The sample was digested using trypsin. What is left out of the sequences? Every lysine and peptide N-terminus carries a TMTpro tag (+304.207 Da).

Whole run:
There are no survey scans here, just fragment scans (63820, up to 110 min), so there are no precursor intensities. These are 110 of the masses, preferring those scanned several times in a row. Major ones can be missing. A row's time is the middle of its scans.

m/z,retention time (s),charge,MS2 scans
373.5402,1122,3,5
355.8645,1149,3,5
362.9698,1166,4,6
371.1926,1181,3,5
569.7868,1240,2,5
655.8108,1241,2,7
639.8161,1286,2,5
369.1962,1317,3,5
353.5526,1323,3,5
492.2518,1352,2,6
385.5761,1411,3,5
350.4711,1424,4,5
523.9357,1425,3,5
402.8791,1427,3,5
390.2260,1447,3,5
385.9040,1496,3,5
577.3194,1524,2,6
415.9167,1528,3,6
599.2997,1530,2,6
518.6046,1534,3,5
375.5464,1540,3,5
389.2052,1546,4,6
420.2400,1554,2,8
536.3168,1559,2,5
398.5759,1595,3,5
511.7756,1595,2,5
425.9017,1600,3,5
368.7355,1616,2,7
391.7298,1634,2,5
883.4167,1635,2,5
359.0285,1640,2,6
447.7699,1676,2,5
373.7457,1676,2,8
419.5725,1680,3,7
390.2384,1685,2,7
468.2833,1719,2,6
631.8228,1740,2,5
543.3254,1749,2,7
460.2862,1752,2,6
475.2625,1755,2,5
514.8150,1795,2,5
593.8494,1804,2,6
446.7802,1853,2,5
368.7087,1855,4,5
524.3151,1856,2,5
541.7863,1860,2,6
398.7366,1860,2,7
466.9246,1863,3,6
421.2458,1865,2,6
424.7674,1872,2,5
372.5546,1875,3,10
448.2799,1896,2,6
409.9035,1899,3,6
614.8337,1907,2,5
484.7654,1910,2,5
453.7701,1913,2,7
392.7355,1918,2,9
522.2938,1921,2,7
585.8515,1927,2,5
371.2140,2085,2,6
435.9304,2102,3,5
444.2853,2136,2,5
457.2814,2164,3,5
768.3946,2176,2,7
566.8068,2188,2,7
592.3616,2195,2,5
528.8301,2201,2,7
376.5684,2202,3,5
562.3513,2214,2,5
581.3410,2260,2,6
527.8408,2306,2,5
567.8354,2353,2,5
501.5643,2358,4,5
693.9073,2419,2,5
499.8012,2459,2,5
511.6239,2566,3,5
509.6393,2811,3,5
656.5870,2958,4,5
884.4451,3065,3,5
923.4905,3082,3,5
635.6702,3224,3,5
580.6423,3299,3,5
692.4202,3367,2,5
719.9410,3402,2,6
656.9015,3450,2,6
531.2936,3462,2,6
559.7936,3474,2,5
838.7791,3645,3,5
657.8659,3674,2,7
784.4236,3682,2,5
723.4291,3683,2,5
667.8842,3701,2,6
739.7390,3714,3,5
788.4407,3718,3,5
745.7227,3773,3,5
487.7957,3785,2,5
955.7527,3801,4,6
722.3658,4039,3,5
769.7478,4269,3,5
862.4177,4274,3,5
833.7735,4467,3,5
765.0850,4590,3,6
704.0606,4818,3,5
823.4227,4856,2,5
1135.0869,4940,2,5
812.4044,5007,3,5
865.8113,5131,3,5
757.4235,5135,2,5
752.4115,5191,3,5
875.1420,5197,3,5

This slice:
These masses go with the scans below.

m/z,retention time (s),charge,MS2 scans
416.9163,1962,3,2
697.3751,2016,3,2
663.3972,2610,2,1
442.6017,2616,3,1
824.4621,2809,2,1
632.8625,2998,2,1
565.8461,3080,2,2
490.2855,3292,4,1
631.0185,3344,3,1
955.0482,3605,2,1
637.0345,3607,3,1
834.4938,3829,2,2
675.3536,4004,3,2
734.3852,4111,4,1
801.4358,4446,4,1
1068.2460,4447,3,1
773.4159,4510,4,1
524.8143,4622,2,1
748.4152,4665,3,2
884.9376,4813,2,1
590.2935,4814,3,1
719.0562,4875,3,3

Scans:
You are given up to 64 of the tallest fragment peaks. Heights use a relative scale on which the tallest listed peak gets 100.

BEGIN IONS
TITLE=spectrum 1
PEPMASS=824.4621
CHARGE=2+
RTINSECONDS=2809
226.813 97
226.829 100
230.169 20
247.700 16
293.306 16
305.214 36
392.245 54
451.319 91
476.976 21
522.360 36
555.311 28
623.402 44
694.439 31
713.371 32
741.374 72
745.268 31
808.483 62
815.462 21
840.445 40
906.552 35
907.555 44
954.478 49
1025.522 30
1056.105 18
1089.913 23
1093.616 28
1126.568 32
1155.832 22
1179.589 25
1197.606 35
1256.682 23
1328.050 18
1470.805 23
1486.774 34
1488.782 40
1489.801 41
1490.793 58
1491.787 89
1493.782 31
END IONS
Interpreted peaks: no ion series assigned
Ranking: unassigned

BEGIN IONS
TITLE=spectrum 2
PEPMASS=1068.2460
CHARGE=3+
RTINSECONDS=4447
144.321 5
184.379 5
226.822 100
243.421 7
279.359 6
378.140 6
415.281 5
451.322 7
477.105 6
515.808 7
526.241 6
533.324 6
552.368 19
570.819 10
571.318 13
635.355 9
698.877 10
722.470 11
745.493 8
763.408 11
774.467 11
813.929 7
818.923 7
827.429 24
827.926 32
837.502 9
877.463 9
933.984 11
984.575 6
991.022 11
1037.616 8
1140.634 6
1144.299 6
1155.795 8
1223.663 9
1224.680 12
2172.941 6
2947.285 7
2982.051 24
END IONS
Interpreted peaks: 451.322 [y1 +K] | 552.368 [y2 +T] | 722.470 [y4 +GI] | 837.502 [y5 +D] | 1037.616 [y7 +SL] | 533.324 [b2 +DL] | 774.467 [b4 +LQ] | 1140.634 [b7 +THQ] | 570.819 [b7++] | 698.877 [b9++ +QQ] | 827.429 [b11++ +QE] | 933.984 [b13++ +VN] | 818.923 [b11-NH3++] | 571.318 [b7++ 13C] | 827.926 [b11++ 13C]
Ranking:
  DLLQTHQQQQEVNIGESLDGITK - 99%

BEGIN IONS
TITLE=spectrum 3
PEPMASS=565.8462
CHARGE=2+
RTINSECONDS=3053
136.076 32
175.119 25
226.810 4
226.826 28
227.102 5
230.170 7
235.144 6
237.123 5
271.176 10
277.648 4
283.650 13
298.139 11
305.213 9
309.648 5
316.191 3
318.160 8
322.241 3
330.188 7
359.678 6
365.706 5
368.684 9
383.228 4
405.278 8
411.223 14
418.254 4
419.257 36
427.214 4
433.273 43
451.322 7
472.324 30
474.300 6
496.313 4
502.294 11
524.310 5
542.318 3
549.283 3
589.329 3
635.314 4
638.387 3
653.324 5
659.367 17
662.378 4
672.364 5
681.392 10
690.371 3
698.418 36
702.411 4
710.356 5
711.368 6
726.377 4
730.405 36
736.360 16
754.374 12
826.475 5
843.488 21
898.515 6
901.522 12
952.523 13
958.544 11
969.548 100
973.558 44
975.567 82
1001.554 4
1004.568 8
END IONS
Interpreted peaks: 175.119 [y1 +R] | 472.324 [y4 +AIL] | 698.418 [y6 +PE] | 433.273 [b1 +Q] | 659.367 [b3 +PE] | 730.405 [b4 +A] | 843.488 [b5 +I] | 271.176 [y2-NH3] | 681.392 [y6-NH3] | 405.278 [a1] | 702.411 [a4] | 298.139 [internal PEA] | 411.223 [internal PEAI] | 524.310 [internal PEAIL] | 305.213 [intact tag]
Ranking:
  QPEAILR - 90%

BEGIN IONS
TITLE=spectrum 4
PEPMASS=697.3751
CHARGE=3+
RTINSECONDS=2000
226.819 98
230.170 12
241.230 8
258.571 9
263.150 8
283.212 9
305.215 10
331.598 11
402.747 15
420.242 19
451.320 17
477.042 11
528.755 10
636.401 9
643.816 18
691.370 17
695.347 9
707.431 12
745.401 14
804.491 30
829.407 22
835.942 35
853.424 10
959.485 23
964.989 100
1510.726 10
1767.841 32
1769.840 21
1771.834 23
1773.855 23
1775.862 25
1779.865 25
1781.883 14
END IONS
Interpreted peaks: 451.320 [y1 +K] | 636.401 [y3 +GQ] | 707.431 [y4 +A] | 804.491 [y5 +P] | 402.747 [y5++] | 835.942 [y13++] | 420.242 [b1 +N(deam)] | 695.347 [b4 +STS] | 853.424 [b6 +TG] | 643.816 [b9++ +YNR] | 691.370 [p-H2O+++] | 305.215 [intact tag]
Ranking:
  N(deam)STSTGYNRPAGQK - 99%

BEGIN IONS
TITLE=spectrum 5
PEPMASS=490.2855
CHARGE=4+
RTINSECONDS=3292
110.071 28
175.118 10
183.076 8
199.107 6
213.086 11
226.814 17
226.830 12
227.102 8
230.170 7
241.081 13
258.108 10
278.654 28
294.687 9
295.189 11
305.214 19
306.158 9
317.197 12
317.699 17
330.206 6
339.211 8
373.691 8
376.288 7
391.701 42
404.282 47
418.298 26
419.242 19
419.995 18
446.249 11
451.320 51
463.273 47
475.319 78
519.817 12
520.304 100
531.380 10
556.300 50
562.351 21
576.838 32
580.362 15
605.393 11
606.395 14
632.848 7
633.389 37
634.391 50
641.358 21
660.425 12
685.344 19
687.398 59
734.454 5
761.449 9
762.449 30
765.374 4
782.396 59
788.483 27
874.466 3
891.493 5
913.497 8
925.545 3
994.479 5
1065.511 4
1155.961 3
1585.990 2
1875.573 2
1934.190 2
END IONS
Interpreted peaks: 451.320 [y1 +K] | 580.362 [y2 +E] | 339.211 [y3++ +P] | 418.298 [b1 +I] | 531.380 [b2 +I] | 660.425 [b3 +E] | 788.483 [b4 +Q] | 925.545 [b5 +H] | 463.273 [b5++] | 519.817 [b6++ +I] | 576.838 [b7++ +N] | 641.358 [b8++ +E] | 562.351 [y2-H2O] | 330.206 [y3-H2O++] | 632.848 [b8-NH3++] | 110.071 [H immonium] | 305.214 [intact tag]
Ranking:
  IIEQHINEPEK - 99%
Probably co-isolated: VAPDPEHLMR/3 at m/z 490.27, with 175.118 [y1] | 306.158 [y2] | 419.242 [y3] | 475.319 [b2] | 556.300 [y4] | 685.344 [y5] | 687.398 [b4] | 782.396 [y6] | 913.497 [b6] | 994.479 [y8] | 1065.511 [y9]

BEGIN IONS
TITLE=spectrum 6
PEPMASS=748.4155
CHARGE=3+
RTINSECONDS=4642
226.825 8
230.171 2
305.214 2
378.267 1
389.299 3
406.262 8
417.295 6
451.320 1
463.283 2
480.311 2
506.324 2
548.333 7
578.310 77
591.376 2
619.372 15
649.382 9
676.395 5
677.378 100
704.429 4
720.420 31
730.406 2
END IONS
Interpreted peaks: no ion series assigned
Ranking: no reliable match

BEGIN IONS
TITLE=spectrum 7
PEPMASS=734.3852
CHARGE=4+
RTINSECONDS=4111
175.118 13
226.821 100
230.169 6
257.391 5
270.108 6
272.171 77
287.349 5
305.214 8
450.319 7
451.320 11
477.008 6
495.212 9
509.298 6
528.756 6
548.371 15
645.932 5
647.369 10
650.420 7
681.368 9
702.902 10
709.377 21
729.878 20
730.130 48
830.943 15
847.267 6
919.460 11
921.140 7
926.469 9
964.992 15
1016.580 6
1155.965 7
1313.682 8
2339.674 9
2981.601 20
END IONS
Interpreted peaks: no ion series assigned
Ranking: unknown

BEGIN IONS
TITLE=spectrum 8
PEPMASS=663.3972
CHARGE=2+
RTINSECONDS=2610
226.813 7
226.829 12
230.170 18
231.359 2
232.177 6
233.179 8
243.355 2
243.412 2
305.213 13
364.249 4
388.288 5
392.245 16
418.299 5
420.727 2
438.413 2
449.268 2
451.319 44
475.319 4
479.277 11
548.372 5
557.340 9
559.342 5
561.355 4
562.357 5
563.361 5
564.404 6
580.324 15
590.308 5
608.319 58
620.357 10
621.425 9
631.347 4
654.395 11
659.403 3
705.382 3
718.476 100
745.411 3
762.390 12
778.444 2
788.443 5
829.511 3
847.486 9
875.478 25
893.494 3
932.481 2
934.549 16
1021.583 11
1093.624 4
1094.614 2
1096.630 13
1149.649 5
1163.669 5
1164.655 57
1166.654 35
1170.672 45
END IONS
Interpreted peaks: 451.319 [y1 +K] | 564.404 [y2 +I] | 621.425 [y3 +G] | 718.476 [y4 +P] | 934.549 [y6 +SE] | 392.245 [b1 +S] | 479.277 [b2 +S] | 608.319 [b3 +E] | 762.390 [b5 +PG] | 875.478 [b6 +I] | 829.511 [y5-H2O] | 590.308 [b3-H2O] | 364.249 [a1] | 580.324 [a3] | 847.486 [a6] | 654.395 [p-H2O++] | 305.213 [intact tag]
Ranking:
  SSEPGIK - 99%

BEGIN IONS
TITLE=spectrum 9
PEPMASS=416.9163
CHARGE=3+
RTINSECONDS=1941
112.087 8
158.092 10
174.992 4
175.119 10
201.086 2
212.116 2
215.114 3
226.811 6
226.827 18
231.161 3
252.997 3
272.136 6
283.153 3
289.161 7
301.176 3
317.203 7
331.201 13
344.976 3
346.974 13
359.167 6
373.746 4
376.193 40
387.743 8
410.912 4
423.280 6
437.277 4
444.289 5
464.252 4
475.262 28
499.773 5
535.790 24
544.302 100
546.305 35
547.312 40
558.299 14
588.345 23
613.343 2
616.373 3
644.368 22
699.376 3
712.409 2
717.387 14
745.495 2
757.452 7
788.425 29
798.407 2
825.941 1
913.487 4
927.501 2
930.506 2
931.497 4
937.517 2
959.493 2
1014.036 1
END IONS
Interpreted peaks: 175.119 [y1 +R] | 289.161 [y3 +GG] | 376.193 [y4 +S] | 475.262 [y5 +V] | 588.345 [y6 +L] | 717.387 [y7 +E] | 788.425 [y8 +A] | 231.161 [b1++ +R] | 331.201 [b3++ +AE] | 387.743 [b4++ +L] | 437.277 [b5++ +V] | 158.092 [y1-NH3] | 215.114 [y2-NH3] | 272.136 [y3-NH3] | 359.167 [y4-NH3] | 699.376 [y7-H2O] | 644.368 [b3-NH3] | 757.452 [b4-NH3] | 410.912 [p-H2O+++] | 201.086 [internal AE] | 112.087 [R-NH3 immonium]
Ranking:
  RAELVSGGR - 99%

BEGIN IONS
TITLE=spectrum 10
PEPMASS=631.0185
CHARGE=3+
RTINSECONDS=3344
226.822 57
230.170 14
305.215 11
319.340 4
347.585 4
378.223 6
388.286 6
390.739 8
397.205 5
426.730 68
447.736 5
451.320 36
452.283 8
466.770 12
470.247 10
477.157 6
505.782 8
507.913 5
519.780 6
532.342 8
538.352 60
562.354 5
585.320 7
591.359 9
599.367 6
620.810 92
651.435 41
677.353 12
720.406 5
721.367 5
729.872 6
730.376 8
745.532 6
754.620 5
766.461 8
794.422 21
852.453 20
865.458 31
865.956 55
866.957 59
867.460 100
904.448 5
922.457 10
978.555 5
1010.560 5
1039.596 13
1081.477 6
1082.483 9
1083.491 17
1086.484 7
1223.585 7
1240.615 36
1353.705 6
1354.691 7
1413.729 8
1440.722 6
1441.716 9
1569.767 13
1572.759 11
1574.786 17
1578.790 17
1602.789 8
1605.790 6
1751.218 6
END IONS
Interpreted peaks: 451.320 [y1 +K] | 538.352 [y2 +S] | 651.435 [y3 +L] | 766.461 [y4 +D] | 1039.596 [y7 +SVS] | 452.283 [b1 +F] | 852.453 [b4 +RED] | 426.730 [b4++] | 470.247 [b5++ +S] | 519.780 [b6++ +V] | 1240.615 [b8 +SD] | 620.810 [b8++] | 1353.705 [b9 +L] | 677.353 [b9++] | 1440.722 [b10 +S] | 591.359 [b2-NH3] | 720.406 [b3-NH3] | 922.457 [b5-NH3] | 1223.585 [b8-NH3] | 305.215 [intact tag] | 1441.716 [b10 13C]
Ranking:
  FREDSVSDLSK - 99%

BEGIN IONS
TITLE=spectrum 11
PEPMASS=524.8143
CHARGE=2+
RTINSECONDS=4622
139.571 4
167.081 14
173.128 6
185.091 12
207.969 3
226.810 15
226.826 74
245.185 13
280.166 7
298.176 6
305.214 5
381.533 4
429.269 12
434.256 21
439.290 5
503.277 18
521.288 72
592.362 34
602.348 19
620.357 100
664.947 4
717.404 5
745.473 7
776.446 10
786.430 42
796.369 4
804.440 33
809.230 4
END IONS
Interpreted peaks: 245.185 [y2 +LL] | 429.269 [y4 +PS] | 434.256 [b1 +E] | 521.288 [b2 +S] | 620.357 [b3 +V] | 717.404 [b4 +P] | 804.440 [b5 +S] | 503.277 [b2-H2O] | 602.348 [b3-H2O] | 786.430 [b5-H2O] | 592.362 [a3] | 776.446 [a5] | 167.081 [internal PS-H2O] | 185.091 [internal PS] | 280.166 [internal PSL-H2O] | 298.176 [internal PSL] | 305.214 [intact tag]
Ranking:
  ESVPSLL - 80%
  another sequence or form - 20%

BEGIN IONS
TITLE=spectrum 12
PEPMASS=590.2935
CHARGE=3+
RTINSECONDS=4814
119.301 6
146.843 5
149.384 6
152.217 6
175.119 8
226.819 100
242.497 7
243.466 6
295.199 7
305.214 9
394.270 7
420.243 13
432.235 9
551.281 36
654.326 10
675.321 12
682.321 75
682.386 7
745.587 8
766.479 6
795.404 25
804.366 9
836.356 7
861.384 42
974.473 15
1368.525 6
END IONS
Interpreted peaks: 175.119 [y1 +R] | 432.235 [y3 +WA] | 675.321 [y5 +NE] | 804.366 [y6 +E] | 861.384 [y7 +G] | 974.473 [y8 +L] | 420.243 [b1 +D] | 551.281 [b2 +M] | 682.321 [b3 +M] | 795.404 [b4 +I] | 654.326 [a3] | 305.214 [intact tag]
Ranking:
  DMMILGENEWAR - 99%

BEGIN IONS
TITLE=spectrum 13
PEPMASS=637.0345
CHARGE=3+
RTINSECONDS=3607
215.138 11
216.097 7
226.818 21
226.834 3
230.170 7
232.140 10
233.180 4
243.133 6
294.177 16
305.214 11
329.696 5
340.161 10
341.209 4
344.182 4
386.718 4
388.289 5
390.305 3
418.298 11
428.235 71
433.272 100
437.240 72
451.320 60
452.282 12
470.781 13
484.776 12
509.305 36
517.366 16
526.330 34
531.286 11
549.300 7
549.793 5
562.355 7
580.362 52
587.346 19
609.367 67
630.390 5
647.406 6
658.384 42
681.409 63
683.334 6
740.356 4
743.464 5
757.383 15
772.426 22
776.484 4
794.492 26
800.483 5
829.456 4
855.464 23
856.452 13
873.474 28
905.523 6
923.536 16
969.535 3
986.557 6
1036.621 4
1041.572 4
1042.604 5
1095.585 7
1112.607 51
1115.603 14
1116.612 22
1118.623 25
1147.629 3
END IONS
Interpreted peaks: 451.320 [y1 +K] | 580.362 [y2 +E] | 681.409 [y3 +T] | 341.209 [y3++] | 794.492 [y4 +L] | 923.536 [y5 +E] | 1036.621 [y6 +L] | 433.272 [b1 +Q] | 587.346 [b3 +PG] | 658.384 [b4 +A] | 772.426 [b5 +N] | 873.474 [b6 +T] | 986.557 [b7 +L] | 1115.603 [b8 +E] | 562.355 [y2-H2O] | 776.484 [y4-H2O] | 905.523 [y5-H2O] | 855.464 [b6-H2O] | 856.452 [b6-NH3] | 969.535 [b7-NH3] | 630.390 [a4] | 215.138 [internal TL] | 216.097 [internal NT] | 243.133 [internal LE] | 340.161 [internal PGAN] | 344.182 [internal TLE] | 305.214 [intact tag]
Ranking:
  QPGANTLELTEK - 99%
Probably co-isolated: LVPEGIEGR/2 at m/z 637.38, with 232.140 [y2] | 517.366 [b2] | 531.286 [y5] | 743.464 [b4] | 757.383 [y7] | 800.483 [b5] | 1042.604 [b7]

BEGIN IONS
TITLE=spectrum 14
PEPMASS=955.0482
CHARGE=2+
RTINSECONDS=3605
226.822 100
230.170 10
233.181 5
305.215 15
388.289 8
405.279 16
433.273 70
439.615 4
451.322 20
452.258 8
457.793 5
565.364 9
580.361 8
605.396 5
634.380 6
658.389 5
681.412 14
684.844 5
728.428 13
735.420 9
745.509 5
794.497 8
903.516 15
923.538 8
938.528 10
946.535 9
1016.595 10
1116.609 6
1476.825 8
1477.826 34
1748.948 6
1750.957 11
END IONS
Same neutral mass as scan 13, in a different charge state and at about the same time. Recurring here: that scan's b1, b4, y1, y2, y3, y4 and y5.
Interpreted peaks: 451.322 [y1 +K] | 580.361 [y2 +E] | 681.412 [y3 +T] | 794.497 [y4 +L] | 923.538 [y5 +E] | 1476.825 [y11] | 433.273 [b1 +Q] | 658.389 [b4 +PGA] | 405.279 [a1] | 946.535 [p-NH3++] | 305.215 [intact tag]
Ranking:
  QPGANTLELTEK - 99%

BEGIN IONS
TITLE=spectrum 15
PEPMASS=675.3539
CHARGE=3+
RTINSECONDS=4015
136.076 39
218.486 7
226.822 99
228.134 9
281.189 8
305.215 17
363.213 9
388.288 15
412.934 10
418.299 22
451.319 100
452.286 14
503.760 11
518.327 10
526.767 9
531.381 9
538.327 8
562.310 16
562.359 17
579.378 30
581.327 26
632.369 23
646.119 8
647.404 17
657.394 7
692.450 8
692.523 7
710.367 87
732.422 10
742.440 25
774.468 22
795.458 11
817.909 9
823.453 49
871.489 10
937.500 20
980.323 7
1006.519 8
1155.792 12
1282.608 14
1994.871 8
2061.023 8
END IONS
Interpreted peaks: no ion series assigned
Ranking: unassigned

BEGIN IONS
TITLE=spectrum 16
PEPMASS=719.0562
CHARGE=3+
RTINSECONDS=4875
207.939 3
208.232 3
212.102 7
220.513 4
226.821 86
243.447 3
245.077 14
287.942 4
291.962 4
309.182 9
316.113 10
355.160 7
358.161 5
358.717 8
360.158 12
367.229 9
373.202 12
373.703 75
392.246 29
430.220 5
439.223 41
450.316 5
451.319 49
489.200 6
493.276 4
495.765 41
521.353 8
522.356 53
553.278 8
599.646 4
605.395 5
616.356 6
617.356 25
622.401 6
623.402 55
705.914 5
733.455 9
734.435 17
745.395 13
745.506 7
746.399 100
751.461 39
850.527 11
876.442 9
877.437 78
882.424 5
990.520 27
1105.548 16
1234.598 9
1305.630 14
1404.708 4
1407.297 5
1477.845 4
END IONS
Interpreted peaks: 451.319 [y1 +K] | 522.356 [y2 +A] | 623.402 [y3 +T] | 751.461 [y4 +Q] | 850.527 [y5 +V] | 392.246 [b1 +S] | 617.356 [b3 +PQ] | 746.399 [b4 +E] | 877.437 [b5 +M] | 990.520 [b6 +I] | 1105.548 [b7 +D] | 1234.598 [b8 +E] | 1305.630 [b9 +A] | 1404.708 [b10 +V] | 605.395 [y3-H2O] | 733.455 [y4-H2O] | 734.435 [y4-NH3] | 367.229 [y4-H2O++] | 245.077 [internal DE] | 316.113 [internal DEA] | 355.160 [internal PQE] | 358.161 [internal IDE] | 360.158 [internal MID] | 489.200 [internal EMID]
Ranking:
  SPQEMIDEAVQTAK - 99%

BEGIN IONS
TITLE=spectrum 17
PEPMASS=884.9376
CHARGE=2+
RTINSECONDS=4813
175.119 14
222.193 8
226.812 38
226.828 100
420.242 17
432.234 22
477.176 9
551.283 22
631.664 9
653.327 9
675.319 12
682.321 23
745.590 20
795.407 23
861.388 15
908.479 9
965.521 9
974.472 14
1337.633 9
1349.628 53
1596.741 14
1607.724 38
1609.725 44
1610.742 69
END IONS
Same neutral mass as scan 12, at another charge and at about the same time. Recurring here: scan 12's b2, b3, b4, y1, y3, y5, y7 and y8.
Interpreted peaks: 175.119 [y1 +R] | 432.234 [y3 +WA] | 675.319 [y5 +NE] | 861.388 [y7 +GE] | 974.472 [y8 +L] | 1349.628 [y11 +MMI] | 420.242 [b1 +D] | 551.283 [b2 +M] | 682.321 [b3 +M] | 795.407 [b4 +I] | 908.479 [b5 +L] | 965.521 [b6 +G] | 1337.633 [b9 +ENE]
Ranking:
  DMMILGENEWAR - 99%

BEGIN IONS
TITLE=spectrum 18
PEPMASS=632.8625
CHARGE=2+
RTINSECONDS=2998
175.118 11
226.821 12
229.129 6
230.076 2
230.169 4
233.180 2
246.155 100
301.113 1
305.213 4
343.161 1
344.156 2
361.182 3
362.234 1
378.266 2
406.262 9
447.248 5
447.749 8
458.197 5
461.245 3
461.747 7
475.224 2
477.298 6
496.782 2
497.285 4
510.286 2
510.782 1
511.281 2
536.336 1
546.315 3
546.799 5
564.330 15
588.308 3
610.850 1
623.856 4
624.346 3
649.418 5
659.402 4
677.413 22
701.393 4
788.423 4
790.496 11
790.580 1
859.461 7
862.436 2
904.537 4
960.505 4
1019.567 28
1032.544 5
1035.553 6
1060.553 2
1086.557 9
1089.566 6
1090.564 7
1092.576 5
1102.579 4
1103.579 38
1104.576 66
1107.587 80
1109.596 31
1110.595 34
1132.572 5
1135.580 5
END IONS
Interpreted peaks: 175.118 [y1 +R] | 246.155 [y2 +A] | 361.182 [y3 +D] | 475.224 [y4 +N] | 588.308 [y5 +I] | 701.393 [y6 +L] | 788.423 [y7 +S] | 859.461 [y8 +A] | 406.262 [b1 +T] | 477.298 [b2 +A] | 564.330 [b3 +S] | 677.413 [b4 +L] | 790.496 [b5 +I] | 904.537 [b6 +N] | 1019.567 [b7 +D] | 229.129 [y2-NH3] | 344.156 [y3-NH3] | 458.197 [y4-NH3] | 546.315 [b3-H2O] | 659.402 [b4-H2O] | 378.266 [a1] | 536.336 [a3] | 649.418 [a4] | 623.856 [p-H2O++] | 624.346 [p-NH3++] | 230.076 [internal ND] | 301.113 [internal NDA] | 343.161 [internal IND] | 305.213 [intact tag]
Ranking:
  TASLINDAR - 99%

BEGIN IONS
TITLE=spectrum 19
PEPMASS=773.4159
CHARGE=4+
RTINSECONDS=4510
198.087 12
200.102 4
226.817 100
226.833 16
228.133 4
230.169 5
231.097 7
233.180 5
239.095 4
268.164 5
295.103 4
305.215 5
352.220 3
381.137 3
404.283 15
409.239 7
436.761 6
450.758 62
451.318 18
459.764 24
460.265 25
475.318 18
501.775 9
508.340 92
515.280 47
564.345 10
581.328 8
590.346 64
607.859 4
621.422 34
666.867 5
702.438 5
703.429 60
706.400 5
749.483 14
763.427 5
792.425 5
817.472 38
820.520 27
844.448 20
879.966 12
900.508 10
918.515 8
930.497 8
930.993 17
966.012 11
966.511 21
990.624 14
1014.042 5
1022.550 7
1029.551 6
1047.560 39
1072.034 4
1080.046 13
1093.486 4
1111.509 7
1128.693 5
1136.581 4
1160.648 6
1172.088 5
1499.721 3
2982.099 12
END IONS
Interpreted peaks: 451.318 [y1 +K] | 508.340 [y2 +G] | 621.422 [y3 +I] | 749.483 [y4 +Q] | 820.520 [y5 +A] | 990.624 [y7 +GI] | 564.345 [y8++ +H] | 607.859 [y9++ +S] | 844.448 [y13++] | 879.966 [y14++ +A] | 930.497 [y15++ +T] | 966.012 [y16++ +A] | 1022.550 [y17++ +I] | 404.283 [b1 +V] | 475.318 [b2 +A] | 590.346 [b3 +D] | 703.429 [b4 +L] | 817.472 [b5 +N] | 918.515 [b6 +T] | 1047.560 [b7 +E] | 1160.648 [b8 +I] | 792.425 [y12-NH3++] | 1014.042 [y17-NH3++] | 900.508 [b6-H2O] | 1029.551 [b7-H2O] | 200.102 [internal AQ] | 228.133 [internal LN] | 231.097 [internal TE] | 305.215 [intact tag] | 930.993 [y15++ 13C] | 966.511 [y16++ 13C]
Ranking:
  VADLNTEIATASEEQSHGIAQIGK - 99%

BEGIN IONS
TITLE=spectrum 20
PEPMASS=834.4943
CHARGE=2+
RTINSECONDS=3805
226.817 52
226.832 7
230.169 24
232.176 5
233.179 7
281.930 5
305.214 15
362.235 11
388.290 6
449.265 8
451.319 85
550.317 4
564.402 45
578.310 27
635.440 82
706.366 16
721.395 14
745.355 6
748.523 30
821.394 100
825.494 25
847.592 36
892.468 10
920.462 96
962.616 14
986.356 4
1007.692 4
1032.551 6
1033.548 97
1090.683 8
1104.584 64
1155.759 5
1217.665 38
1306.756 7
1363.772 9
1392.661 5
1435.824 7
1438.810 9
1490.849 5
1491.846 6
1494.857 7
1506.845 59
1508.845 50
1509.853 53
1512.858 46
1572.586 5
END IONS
Interpreted peaks: 451.319 [y1 +K] | 564.402 [y2 +L] | 635.440 [y3 +A] | 748.523 [y4 +I] | 847.592 [y5 +V] | 962.616 [y6 +D] | 1090.683 [y7 +Q] | 1306.756 [y9 +SE] | 362.235 [b1 +G] | 449.265 [b2 +S] | 578.310 [b3 +E] | 706.366 [b4 +Q] | 821.394 [b5 +D] | 920.462 [b6 +V] | 1033.548 [b7 +I] | 1104.584 [b8 +A] | 1217.665 [b9 +L] | 550.317 [a3] | 892.468 [a6] | 825.494 [p-H2O++] | 305.214 [intact tag]
Ranking:
  GSEQDVIALK - 99%

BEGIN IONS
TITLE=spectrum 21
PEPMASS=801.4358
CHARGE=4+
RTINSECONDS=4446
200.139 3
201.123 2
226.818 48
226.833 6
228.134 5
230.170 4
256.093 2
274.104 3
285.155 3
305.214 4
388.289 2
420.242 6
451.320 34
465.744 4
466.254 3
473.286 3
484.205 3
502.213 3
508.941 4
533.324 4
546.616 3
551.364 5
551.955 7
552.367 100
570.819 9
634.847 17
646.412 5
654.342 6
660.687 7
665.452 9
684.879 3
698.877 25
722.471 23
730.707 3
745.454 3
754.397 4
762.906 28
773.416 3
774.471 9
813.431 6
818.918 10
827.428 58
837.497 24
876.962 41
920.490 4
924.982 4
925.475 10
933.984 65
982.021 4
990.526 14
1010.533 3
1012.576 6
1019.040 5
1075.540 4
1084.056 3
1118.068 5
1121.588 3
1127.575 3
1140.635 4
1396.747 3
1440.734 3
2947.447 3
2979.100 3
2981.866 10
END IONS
Same neutral mass as scan 2, in a different charge state and at about the same time. The peaks in common include scan 2's b7++, b9++, b11++, b13++, y1, y2, y4 and y5.
Interpreted peaks: 451.320 [y1 +K] | 552.367 [y2 +T] | 665.452 [y3 +I] | 722.471 [y4 +G] | 837.497 [y5 +D] | 420.242 [b1 +D] | 533.324 [b2 +L] | 646.412 [b3 +L] | 774.471 [b4 +Q] | 1012.576 [b6 +TH] | 1140.635 [b7 +Q] | 570.819 [b7++] | 634.847 [b8++ +Q] | 1396.747 [b9 +Q] | 698.877 [b9++] | 762.906 [b10++ +Q] | 827.428 [b11++ +E] | 876.962 [b12++ +V] | 933.984 [b13++ +N] | 990.526 [b14++ +I] | 1019.040 [b15++ +G] | 754.397 [b10-NH3++] | 818.918 [b11-NH3++] | 924.982 [b13-H2O++] | 925.475 [b13-NH3++] | 982.021 [b14-NH3++] | 1010.533 [b15-NH3++] | 1118.068 [b17-H2O++] | 200.139 [internal NI-CO] | 201.123 [internal SL] | 228.134 [internal NI] | 256.093 [internal GES-H2O] | 274.104 [internal GES] | 285.155 [internal NIG] | 305.214 [intact tag]
Ranking:
  DLLQTHQQQQEVNIGESLDGITK - 99%

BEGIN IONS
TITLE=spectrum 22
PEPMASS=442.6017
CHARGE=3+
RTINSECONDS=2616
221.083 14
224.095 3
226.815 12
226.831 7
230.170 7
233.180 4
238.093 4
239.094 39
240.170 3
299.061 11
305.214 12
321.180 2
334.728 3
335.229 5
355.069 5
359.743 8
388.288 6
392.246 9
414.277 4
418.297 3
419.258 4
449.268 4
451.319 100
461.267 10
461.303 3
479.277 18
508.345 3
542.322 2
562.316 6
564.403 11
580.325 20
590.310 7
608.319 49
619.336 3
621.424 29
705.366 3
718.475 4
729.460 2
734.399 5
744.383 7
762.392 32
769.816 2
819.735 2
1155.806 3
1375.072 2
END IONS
The same neutral mass as scan 8, in a different charge state and at about the same time. Shared peaks include that scan's b1, b2, b3, b5, y1, y2, y3 and y4.
Interpreted peaks: 451.319 [y1 +K] | 564.403 [y2 +I] | 621.424 [y3 +G] | 718.475 [y4 +P] | 359.743 [y4++] | 392.246 [b1 +S] | 479.277 [b2 +S] | 608.319 [b3 +E] | 705.366 [b4 +P] | 762.392 [b5 +G] | 461.267 [b2-H2O] | 590.310 [b3-H2O] | 744.383 [b5-H2O] | 580.325 [a3] | 734.399 [a5] | 305.214 [intact tag]
Ranking:
  SSEPGIK - 99%

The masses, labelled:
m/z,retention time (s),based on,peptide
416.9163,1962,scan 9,RAELVSGGR
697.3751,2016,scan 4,N(deam)STSTGYNRPAGQK
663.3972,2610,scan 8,SSEPGIK
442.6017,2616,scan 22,SSEPGIK
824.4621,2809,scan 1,not assigned
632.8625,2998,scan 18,TASLINDAR
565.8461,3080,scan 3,QPEAILR
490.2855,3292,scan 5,IIEQHINEPEK
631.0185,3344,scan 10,FREDSVSDLSK
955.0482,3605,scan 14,QPGANTLELTEK
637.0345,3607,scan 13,QPGANTLELTEK
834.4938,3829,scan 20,GSEQDVIALK
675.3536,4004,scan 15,not assigned
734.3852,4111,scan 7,not assigned
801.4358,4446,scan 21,DLLQTHQQQQEVNIGESLDGITK
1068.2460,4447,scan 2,DLLQTHQQQQEVNIGESLDGITK
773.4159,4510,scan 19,VADLNTEIATASEEQSHGIAQIGK
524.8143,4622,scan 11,ESVPSLL (uncertain)
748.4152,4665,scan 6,not assigned
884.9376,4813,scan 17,DMMILGENEWAR
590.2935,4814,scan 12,DMMILGENEWAR
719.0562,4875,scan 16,SPQEMIDEAVQTAK